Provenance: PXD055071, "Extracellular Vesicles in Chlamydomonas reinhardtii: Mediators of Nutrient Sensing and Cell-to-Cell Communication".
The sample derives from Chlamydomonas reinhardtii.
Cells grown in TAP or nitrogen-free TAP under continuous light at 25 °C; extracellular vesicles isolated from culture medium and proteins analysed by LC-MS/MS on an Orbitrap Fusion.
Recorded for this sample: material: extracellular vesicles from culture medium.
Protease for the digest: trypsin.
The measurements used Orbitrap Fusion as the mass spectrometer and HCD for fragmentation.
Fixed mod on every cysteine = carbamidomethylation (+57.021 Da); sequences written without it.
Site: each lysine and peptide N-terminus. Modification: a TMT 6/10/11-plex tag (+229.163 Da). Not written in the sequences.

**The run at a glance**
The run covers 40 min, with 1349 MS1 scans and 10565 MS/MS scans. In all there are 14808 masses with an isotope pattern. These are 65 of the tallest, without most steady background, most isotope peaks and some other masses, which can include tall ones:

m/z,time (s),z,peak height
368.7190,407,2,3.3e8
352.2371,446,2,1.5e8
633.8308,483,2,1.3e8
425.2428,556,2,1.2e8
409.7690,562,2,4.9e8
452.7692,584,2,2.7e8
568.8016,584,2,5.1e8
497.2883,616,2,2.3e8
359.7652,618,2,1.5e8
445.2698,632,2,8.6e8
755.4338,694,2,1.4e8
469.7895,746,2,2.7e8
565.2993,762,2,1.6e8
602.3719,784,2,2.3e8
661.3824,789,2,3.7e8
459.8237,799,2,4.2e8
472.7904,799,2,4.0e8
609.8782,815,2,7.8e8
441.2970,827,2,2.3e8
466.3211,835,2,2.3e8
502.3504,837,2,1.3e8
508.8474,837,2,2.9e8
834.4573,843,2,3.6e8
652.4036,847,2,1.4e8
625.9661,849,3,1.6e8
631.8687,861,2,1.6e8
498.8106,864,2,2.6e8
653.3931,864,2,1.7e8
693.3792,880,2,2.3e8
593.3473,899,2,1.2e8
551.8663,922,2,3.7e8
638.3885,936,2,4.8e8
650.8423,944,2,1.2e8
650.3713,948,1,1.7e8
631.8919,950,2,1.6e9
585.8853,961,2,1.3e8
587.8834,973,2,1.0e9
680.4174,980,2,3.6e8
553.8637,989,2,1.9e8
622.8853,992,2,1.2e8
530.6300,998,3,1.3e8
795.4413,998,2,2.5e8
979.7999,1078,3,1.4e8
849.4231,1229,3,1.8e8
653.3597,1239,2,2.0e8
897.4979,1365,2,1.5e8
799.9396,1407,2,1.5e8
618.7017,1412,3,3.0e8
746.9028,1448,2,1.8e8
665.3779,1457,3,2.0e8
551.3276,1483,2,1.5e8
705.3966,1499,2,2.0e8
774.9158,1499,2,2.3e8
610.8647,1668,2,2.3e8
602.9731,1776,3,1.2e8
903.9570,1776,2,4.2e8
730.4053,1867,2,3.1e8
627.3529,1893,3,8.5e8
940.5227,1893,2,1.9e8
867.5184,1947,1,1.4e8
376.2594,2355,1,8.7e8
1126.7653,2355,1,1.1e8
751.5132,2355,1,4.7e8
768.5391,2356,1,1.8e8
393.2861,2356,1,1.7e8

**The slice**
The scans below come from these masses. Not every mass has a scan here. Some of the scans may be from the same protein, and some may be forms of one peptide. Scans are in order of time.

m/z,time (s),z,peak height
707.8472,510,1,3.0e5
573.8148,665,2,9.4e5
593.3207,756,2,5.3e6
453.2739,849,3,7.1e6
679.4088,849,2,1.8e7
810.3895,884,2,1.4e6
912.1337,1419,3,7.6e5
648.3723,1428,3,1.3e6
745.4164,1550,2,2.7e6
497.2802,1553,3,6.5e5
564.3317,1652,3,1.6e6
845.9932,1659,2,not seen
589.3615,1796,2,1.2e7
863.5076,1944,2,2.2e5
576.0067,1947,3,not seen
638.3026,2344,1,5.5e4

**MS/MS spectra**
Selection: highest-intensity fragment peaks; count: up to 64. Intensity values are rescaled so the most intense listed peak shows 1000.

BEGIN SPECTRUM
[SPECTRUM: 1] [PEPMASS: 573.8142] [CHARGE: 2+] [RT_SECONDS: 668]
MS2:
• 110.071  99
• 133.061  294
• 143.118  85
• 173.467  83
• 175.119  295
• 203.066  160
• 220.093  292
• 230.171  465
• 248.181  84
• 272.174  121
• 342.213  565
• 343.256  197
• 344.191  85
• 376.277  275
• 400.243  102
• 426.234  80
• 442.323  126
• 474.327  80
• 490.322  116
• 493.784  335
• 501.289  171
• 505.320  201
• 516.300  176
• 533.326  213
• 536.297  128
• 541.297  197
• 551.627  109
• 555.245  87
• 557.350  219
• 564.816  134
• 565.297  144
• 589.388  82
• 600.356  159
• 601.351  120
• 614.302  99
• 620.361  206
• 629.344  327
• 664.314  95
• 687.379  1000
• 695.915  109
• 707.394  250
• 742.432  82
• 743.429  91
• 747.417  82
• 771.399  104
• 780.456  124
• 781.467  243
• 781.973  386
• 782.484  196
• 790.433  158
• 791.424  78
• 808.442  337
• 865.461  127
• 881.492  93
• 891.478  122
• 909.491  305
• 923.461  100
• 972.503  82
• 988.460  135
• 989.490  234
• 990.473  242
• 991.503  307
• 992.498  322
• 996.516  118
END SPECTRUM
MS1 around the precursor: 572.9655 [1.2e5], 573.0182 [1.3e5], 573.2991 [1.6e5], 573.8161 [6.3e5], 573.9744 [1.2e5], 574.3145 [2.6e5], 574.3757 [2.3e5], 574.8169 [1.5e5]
Assignment: unidentified

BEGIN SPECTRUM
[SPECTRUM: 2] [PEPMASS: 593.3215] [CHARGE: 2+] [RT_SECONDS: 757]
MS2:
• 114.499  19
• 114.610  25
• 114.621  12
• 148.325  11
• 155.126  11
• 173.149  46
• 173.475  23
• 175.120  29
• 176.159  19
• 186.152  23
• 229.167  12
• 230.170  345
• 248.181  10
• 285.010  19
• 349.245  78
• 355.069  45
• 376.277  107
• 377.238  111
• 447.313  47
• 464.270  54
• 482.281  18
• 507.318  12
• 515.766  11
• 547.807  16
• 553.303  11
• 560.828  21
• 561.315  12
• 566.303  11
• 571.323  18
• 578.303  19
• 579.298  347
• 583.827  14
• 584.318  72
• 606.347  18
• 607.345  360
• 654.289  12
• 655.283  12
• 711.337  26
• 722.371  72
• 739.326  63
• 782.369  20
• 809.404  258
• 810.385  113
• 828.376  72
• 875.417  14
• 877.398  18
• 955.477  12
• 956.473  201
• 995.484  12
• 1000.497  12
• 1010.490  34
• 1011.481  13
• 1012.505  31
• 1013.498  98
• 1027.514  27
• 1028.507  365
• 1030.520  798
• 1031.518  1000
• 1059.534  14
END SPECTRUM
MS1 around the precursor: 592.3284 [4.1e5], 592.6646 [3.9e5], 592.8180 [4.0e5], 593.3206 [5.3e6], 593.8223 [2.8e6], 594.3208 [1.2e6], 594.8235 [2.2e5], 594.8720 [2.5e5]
Assignment: FSAANPHGR, probability 0.35
Fragment assignments: y(1) (175.120), intact tag (230.170), a(1) (349.245), b(1) (377.238), b(2) (464.270), a(3) (507.318), p-H2O 2+ (584.318), b(4) (606.347), y(7) (722.371), y(8) (809.404)

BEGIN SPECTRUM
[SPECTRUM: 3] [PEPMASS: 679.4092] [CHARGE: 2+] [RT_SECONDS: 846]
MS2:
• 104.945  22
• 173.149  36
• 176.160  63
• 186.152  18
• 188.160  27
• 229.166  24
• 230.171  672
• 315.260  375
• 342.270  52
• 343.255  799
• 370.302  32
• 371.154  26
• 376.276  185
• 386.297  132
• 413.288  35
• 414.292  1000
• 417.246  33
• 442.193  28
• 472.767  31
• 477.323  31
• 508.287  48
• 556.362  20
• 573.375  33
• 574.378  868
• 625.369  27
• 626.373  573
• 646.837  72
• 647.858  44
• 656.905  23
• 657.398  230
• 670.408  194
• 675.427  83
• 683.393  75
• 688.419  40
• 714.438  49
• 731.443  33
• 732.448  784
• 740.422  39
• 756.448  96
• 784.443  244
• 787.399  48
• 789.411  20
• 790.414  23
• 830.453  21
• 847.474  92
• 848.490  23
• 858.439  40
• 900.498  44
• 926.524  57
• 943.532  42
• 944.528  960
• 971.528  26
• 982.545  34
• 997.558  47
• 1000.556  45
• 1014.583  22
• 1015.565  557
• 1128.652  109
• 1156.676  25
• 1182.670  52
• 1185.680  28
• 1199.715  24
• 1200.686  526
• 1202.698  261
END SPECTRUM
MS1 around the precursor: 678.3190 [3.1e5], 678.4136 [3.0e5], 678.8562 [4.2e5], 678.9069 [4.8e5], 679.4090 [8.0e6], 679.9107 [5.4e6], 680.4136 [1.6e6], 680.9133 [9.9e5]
Assignment: IAPDGTPTK, probability 0.99
Fragment assignments: intact tag (230.171), a(1) (315.260), b(1) (343.255), y(1) (376.276), a(2) (386.297), b(2) (414.292), y(7) 2+ (472.767), y(2) (477.323), y(8) 2+ (508.287), y(3)-H2O (556.362), y(3) (574.378), b(4) (626.373), p-H2O 2+ (670.408), y(4) (675.427), b(5) (683.393), y(5)-H2O (714.438), y(5) (732.448), a(6) (756.448), b(6) (784.443), y(6)-NH3 (830.453), y(6) (847.474), y(7)-H2O (926.524), y(7) (944.528), b(8) (982.545), y(8)-H2O (997.558), y(8) (1015.565)

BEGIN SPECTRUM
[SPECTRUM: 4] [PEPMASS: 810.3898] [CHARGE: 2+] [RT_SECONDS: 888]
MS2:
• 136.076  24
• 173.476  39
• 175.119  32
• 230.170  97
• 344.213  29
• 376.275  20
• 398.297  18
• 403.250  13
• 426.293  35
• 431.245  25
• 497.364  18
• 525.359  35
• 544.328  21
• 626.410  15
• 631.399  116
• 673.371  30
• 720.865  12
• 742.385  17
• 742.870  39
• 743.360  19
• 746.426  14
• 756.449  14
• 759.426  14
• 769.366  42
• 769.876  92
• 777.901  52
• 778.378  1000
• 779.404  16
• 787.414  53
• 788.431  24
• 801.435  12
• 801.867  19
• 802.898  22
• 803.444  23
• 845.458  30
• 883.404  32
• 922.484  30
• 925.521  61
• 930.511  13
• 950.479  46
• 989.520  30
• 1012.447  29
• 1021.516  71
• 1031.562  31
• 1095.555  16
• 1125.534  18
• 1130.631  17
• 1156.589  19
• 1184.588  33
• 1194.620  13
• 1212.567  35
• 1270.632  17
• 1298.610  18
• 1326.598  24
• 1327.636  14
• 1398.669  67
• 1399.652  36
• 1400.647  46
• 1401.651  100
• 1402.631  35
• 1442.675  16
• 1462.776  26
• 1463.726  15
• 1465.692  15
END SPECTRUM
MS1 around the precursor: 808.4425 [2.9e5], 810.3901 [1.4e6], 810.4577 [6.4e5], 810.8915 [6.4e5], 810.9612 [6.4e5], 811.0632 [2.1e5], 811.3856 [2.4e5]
Assignment: NSLENYAYNM[Oxidation]R, probability 0.90
Fragment assignments: imm. Y (136.076), y(1) (175.119), intact tag (230.170), b(1) (344.213), a(2) (403.250), b(2) (431.245), b(3) (544.328), b(4) (673.371), y(6)-CH4SO (769.366), b(5) (787.414), p-NH3 2+ (801.867), y(7)-CH4SO (883.404), a(6) (922.484), b(6) (950.479), y(8)-CH4SO (1012.447), b(7) (1021.516), y(9)-CH4SO (1125.534), a(8) (1156.589), b(8) (1184.588), y(10)-CH4SO (1212.567), a(9) (1270.632), b(9) (1298.610)

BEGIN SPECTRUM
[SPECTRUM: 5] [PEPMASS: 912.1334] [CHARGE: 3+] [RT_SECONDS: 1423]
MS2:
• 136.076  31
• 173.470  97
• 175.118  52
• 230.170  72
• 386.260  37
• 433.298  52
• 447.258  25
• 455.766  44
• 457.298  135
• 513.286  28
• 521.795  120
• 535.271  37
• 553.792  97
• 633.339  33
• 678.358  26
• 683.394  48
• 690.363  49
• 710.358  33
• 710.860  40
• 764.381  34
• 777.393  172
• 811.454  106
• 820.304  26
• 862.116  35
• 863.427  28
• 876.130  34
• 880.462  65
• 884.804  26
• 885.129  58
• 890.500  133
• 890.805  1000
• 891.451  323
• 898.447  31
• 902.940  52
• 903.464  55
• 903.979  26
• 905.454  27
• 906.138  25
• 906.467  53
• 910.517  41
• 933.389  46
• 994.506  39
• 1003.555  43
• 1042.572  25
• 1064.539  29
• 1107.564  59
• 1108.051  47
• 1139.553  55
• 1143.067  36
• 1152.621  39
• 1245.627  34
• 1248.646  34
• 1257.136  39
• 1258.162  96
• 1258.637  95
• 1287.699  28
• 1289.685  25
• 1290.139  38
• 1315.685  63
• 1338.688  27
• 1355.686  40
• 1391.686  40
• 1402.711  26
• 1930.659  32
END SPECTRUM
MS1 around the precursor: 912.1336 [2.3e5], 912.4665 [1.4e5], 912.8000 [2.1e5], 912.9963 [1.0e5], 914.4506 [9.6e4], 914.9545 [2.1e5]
Assignment: GVAPEQVNAGYPTDVFVGM[Oxidation]RPER, probability 0.90
Fragment assignments: imm. Y (136.076), y(1) (175.118), intact tag (230.170), b(2) (386.260), b(3) (457.298), y(9)-CH4SO 2+ (521.795), y(9) 2+ (553.792), y(12)-CH4SO 2+ (678.358), b(5) (683.394), y(12) 2+ (710.358), y(12) 2+ 13C (710.860), b(6) (811.454), p-CH4SO 3+ (890.805), p-H2O 3+ (906.138), p-NH3 3+ (906.467), b(7) (910.517), y(20) 2+ (1139.553), b(10) (1152.621), a(11) (1287.699), b(11) (1315.685)

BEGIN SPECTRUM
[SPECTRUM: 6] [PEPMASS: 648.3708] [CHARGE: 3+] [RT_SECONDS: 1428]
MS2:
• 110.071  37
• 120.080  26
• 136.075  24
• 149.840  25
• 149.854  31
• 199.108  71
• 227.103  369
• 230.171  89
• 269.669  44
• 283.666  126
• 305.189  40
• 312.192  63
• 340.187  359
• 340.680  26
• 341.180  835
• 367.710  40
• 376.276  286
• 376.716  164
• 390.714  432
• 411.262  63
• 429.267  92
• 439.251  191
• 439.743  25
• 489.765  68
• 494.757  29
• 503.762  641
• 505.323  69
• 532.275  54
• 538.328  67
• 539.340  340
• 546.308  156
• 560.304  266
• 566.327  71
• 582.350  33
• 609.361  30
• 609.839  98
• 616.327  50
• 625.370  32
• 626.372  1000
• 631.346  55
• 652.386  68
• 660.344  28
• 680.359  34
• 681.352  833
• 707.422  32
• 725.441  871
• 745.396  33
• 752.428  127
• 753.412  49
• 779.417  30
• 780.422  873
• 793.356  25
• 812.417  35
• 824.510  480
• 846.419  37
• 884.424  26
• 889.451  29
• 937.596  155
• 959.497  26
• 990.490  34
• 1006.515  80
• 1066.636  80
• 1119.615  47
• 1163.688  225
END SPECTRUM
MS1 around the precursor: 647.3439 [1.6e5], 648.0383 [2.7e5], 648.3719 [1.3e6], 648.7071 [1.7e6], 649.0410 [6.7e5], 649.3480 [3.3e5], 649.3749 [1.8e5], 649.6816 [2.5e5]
Assignment: AGAHDVPEIVVSYK, probability 0.99
Fragment assignments: imm. H (110.071), imm. Y (136.075), int(PE-CO) (199.108), int(PE) (227.103), intact tag (230.171), b(4) 2+ (283.666), int(PEI) (340.187), b(5) 2+ (341.180), y(1) (376.276), b(6) 2+ (390.714), b(3) (429.267), b(8)-H2O 2+ (494.757), b(8) 2+ (503.762), a(4) (538.328), y(2) (539.340), b(9) 2+ (560.304), b(4) (566.327), y(8) 2+ (582.350), b(10) 2+ (609.839), y(3) (626.372), b(5) (681.352), y(4) (725.441), a(6) (752.428), b(6) (780.422), y(5) (824.510), y(6) (937.596), b(8) (1006.515), y(7) (1066.636), y(8) (1163.688)

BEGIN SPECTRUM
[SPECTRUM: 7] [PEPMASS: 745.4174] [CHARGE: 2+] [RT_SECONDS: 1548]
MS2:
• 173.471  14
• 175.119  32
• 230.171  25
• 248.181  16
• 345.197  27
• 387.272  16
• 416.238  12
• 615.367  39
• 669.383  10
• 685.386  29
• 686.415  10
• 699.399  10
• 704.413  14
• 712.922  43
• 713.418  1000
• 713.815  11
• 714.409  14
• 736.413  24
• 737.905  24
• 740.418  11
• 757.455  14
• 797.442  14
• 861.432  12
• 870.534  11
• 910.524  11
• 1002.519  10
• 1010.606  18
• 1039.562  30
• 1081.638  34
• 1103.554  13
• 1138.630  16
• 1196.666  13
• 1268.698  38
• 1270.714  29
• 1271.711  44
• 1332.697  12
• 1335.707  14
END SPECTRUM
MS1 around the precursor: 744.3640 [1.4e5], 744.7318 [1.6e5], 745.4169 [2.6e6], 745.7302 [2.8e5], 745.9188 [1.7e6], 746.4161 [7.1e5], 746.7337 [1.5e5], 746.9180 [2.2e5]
Assignment: DAGM[Oxidation]IAGLEVLR, probability 0.90
Fragment assignments: y(1) (175.119), intact tag (230.171), b(1) (345.197), y(3) (387.272), b(2) (416.238), y(6)-NH3 (669.383), y(6) (686.415), p-CH4SO 2+ (713.418), p-H2O 2+ (736.413), y(7)-NH3 (740.418), y(7) (757.455), b(7) (861.432), y(8) (870.534), b(8)-CH4SO (910.524), b(9)-CH4SO (1039.562), y(11)-CH4SO (1081.638), b(9) (1103.554), b(10)-CH4SO (1138.630)

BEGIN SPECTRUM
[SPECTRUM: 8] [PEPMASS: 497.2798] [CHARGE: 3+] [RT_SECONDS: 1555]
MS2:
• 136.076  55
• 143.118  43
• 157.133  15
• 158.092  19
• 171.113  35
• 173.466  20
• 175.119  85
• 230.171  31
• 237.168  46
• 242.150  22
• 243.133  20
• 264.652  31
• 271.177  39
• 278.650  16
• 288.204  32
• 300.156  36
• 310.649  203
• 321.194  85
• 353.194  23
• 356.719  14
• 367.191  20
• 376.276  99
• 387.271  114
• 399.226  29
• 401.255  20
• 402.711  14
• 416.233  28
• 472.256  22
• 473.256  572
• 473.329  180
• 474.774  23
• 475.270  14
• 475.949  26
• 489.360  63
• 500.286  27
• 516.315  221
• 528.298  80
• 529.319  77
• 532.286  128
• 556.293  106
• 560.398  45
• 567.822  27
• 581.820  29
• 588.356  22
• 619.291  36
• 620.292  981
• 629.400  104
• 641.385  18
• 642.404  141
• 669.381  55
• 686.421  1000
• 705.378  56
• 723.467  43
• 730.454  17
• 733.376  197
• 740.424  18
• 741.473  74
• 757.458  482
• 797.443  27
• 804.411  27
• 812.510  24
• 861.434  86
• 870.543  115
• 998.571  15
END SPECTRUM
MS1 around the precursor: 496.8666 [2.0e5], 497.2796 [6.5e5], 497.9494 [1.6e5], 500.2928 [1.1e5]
Same neutral mass as scan 7, at another charge and at about the same time. The peaks in common include that scan's b(2), b(7), y(1), y(3), y(6), y(7) and y(8).
Assignment: DAGM[Oxidation]IAGLEVLR, probability 0.99
Fragment assignments: int(GL-CO) (143.118), y(1)-NH3 (158.092), int(GL) (171.113), y(1) (175.119), intact tag (230.171), int(IAG) (242.150), int(LE) (243.133), y(2)-NH3 (271.177), y(2) (288.204), int(GLE) (300.156), y(3) (387.271), int(GLEV) (399.226), b(2) (416.233), b(3) (473.256), p-CH4SO 3+ (475.949), y(9)-H2O 2+ (500.286), y(4) (516.315), b(4)-CH4SO (556.293), b(4) (620.292), y(5) (629.400), b(5)-CH4SO (669.381), y(6) (686.421), a(5) (705.378), b(5) (733.376), y(7)-NH3 (740.424), y(7) (757.458), b(6) (804.411), b(7) (861.434), y(8) (870.543)

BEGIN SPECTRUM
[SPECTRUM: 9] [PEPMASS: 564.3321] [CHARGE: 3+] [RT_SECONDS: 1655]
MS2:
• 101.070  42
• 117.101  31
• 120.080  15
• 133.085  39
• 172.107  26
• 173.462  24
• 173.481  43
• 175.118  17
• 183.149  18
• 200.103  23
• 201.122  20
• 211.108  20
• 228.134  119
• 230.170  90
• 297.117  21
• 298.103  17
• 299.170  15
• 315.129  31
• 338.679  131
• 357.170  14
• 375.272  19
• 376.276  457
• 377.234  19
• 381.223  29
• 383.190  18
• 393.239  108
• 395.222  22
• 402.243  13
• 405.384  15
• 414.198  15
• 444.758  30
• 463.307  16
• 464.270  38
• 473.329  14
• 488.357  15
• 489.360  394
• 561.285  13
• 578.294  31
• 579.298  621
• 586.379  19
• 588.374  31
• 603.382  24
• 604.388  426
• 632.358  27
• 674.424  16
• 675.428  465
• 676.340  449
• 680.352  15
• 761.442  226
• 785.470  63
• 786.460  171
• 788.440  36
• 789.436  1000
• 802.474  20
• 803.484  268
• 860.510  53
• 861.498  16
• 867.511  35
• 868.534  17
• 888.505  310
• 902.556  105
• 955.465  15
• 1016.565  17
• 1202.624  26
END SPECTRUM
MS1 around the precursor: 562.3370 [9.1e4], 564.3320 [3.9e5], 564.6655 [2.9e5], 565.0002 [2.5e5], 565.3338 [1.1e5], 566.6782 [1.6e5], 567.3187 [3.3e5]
Assignment: FSDPIVQADIK, probability 0.99
Fragment assignments: imm. Q (101.070), imm. F (120.080), int(QA-CO) (172.107), int(QA) (200.103), int(VQ) (228.134), intact tag (230.170), int(VQA) (299.170), int(QAD) (315.129), y(1) (376.276), b(1) (377.234), y(5)-H2O 2+ (393.239), y(5) 2+ (402.243), int(VQAD) (414.198), b(2) (464.270), y(2) (489.360), b(3)-H2O (561.285), b(3) (579.298), y(3)-H2O (586.379), y(3) (604.388), y(4) (675.428), a(5) (761.442), y(5)-H2O (785.470), y(5)-NH3 (786.460), b(5) (789.436), y(5) (803.484), a(6) (860.510), b(6) (888.505), y(6) (902.556), b(7) (1016.565), b(9) (1202.624)

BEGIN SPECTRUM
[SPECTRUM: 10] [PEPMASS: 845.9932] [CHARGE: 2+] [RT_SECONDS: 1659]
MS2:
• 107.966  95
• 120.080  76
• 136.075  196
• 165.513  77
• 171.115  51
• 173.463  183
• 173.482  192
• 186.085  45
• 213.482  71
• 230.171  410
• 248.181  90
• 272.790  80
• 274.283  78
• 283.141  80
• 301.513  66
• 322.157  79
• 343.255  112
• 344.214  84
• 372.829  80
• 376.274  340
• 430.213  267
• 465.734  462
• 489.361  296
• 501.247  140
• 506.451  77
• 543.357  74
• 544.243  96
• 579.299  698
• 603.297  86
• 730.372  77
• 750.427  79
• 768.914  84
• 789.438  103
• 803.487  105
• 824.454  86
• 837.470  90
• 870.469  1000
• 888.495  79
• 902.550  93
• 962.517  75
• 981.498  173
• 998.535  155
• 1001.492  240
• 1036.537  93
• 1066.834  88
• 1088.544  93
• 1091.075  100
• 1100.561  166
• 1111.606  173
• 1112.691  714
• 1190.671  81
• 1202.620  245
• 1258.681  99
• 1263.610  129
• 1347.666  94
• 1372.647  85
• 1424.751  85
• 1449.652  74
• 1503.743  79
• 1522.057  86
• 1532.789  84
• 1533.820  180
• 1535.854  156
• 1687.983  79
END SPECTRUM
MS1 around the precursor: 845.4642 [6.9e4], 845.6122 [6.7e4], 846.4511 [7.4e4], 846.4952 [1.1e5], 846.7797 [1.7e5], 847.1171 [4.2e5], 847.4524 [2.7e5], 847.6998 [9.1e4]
The same neutral mass as scan 9, in a different charge state and at about the same time. The peaks in common include that scan's b(3), b(5), b(6), b(9), y(1), y(2), y(5) and y(6).
Assignment: FSDPIVQADIK, probability 0.95
Fragment assignments: imm. F (120.080), intact tag (230.171), y(1) (376.274), y(2) (489.361), b(3) (579.299), b(5) (789.438), y(5) (803.487), p-NH3 2+ (837.470), b(6) (888.495), y(6) (902.550), b(7)-H2O (998.535), y(8) (1112.691), b(9) (1202.620)

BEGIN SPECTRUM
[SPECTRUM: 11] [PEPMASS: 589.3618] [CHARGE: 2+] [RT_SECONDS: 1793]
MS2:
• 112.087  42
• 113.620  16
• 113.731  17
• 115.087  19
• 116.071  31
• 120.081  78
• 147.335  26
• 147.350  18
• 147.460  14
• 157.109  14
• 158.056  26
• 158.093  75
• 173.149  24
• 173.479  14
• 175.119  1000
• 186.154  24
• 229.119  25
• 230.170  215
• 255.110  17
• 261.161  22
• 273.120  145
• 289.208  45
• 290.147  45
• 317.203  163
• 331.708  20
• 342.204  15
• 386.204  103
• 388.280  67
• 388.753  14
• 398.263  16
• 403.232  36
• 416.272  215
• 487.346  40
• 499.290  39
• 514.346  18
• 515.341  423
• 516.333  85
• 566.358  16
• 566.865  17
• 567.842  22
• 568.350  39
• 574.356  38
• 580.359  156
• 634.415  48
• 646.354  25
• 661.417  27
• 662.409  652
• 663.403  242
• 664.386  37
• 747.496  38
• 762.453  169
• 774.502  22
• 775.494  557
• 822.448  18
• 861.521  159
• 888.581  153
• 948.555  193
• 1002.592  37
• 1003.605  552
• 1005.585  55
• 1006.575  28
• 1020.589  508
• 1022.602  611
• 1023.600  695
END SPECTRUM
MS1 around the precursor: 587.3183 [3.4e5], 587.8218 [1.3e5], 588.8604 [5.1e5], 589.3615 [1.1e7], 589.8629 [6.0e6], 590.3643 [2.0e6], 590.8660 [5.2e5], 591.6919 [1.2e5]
Assignment: SVVFLLDR, probability 0.99
Fragment assignments: imm. R-NH3 (112.087), imm. F (120.081), y(1)-H2O (157.109), y(1)-NH3 (158.093), y(1) (175.119), int(LD) (229.119), intact tag (230.170), int(FL) (261.161), y(2)-NH3 (273.120), a(1) (289.208), y(2) (290.147), b(1) (317.203), int(LLD) (342.204), y(3)-NH3 (386.204), a(2) (388.280), b(2)-H2O (398.263), y(3) (403.232), b(2) (416.272), a(3) (487.346), y(4)-NH3 (499.290), b(3) (515.341), p-H2O 2+ (580.359), a(4) (634.415), y(5)-NH3 (646.354), b(4) (662.409), a(5) (747.496), y(6) (762.453), b(5) (775.494), y(7) (861.521), b(6) (888.581), b(7) (1003.605)

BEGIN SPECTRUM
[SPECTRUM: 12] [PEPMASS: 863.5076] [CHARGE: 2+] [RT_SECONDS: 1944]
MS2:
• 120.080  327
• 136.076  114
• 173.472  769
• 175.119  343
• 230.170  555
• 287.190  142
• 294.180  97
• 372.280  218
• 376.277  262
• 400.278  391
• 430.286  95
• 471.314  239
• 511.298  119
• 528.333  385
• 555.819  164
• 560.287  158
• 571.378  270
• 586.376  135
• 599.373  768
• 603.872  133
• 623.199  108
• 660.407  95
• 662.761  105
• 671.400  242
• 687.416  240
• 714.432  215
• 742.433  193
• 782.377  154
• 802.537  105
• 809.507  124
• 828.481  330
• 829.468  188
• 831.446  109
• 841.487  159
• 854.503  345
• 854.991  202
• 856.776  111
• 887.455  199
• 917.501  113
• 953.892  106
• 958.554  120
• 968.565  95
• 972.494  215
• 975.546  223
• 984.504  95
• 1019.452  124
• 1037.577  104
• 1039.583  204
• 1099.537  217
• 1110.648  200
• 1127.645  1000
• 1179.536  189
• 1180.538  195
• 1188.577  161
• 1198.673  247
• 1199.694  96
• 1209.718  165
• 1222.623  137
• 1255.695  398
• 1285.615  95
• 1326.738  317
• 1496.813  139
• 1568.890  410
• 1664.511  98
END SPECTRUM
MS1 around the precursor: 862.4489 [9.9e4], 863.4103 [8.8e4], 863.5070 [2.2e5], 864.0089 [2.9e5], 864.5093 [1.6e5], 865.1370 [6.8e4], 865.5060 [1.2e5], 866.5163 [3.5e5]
Assignment: GLAGAPLTEAVAASLR, probability 0.99
Fragment assignments: y(1) (175.119), intact tag (230.170), b(1) (287.190), a(2) (372.280), b(2) (400.278), b(3) (471.314), b(4) (528.333), y(11)-NH3 2+ (555.819), a(5) (571.378), b(5) (599.373), y(7) (687.416), b(7) (809.507), p-H2O 2+ (854.503), p-NH3 2+ (854.991), y(9) (917.501), b(9) (1039.583), b(10) (1110.648), y(11) (1127.645), y(12) (1198.673), b(11) (1209.718), y(13) (1255.695), y(14) (1326.738)

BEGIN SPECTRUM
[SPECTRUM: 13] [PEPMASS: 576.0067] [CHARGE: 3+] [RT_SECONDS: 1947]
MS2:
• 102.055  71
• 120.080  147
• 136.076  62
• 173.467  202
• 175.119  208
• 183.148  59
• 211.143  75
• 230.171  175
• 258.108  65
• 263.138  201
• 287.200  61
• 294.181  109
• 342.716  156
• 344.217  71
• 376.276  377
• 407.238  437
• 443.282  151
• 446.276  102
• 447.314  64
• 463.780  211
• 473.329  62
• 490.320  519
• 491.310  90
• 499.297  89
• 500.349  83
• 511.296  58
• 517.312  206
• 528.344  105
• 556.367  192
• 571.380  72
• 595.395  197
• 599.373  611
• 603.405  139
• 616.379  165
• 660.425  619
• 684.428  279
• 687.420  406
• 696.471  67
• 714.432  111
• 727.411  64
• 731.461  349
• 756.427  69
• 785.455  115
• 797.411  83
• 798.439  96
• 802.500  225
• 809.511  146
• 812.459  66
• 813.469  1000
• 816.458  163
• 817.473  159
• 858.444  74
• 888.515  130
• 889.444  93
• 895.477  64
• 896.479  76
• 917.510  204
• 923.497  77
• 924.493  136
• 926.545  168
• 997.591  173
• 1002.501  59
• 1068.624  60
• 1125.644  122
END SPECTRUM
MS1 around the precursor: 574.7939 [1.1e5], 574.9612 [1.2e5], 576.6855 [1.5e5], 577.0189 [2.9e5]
Same neutral mass as scan 12, in a different charge state and at about the same time. The peaks in common include that scan's b(4), b(5), b(7), y(1), y(7) and y(9).
Assignment: GLAGAPLTEAVAASLR, probability 0.98
Fragment assignments: imm. E (102.055), y(1) (175.119), intact tag (230.171), y(7) 2+ (344.217), y(4) (446.276), y(5)-H2O (499.297), y(5) (517.312), b(4) (528.344), a(5) (571.380), b(5) (599.373), y(6) (616.379), y(7) (687.420), y(8)-H2O (798.439), b(7) (809.511), y(8) (816.458), y(9) (917.510)

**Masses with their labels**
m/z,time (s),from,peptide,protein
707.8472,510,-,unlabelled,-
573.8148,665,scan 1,unlabelled,-
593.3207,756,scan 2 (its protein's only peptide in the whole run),FSAANPHGR (only a guess),"ATP-dependent RNA helicase (A0A2K3DIM4), if the peptide is right (rests on one peptide)"
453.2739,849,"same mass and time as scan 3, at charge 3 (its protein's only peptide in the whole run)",IAPDGTPTK,Nucleolar protein 10 (A8J8A6) (rests on one peptide)
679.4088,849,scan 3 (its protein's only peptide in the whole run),IAPDGTPTK,Nucleolar protein 10 (A8J8A6) (rests on one peptide)
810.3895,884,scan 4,NSLENYAYNM[Oxidation]R,HSP70
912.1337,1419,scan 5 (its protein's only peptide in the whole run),GVAPEQVNAGYPTDVFVGM[Oxidation]RPER,Uncharacterized protein (A8J7P4) (rests on one peptide)
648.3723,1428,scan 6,AGAHDVPEIVVSYK,HSP70
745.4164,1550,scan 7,DAGM[Oxidation]IAGLEVLR,HSP70
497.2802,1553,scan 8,DAGM[Oxidation]IAGLEVLR,HSP70
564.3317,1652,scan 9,FSDPIVQADIK,HSP70
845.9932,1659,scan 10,FSDPIVQADIK,HSP70
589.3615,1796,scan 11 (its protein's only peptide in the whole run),SVVFLLDR,VWFA domain-containing protein (A0A2K3DGS4) (rests on one peptide)
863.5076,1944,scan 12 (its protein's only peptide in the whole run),GLAGAPLTEAVAASLR,ABC transporter domain-containing protein (A0A2K3CQA6) (rests on one peptide)
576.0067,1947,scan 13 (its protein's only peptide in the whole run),GLAGAPLTEAVAASLR,ABC transporter domain-containing protein (A0A2K3CQA6) (rests on one peptide)
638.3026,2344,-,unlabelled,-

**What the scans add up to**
- Scans 4, 6, 7, 8, 9 and 10: 4 peptides of Heat shock 70 kDa protein (HSP70, P25840). These scans cover residues 79-89, 97-110, 164-175 and 545-555 of its 650 residues.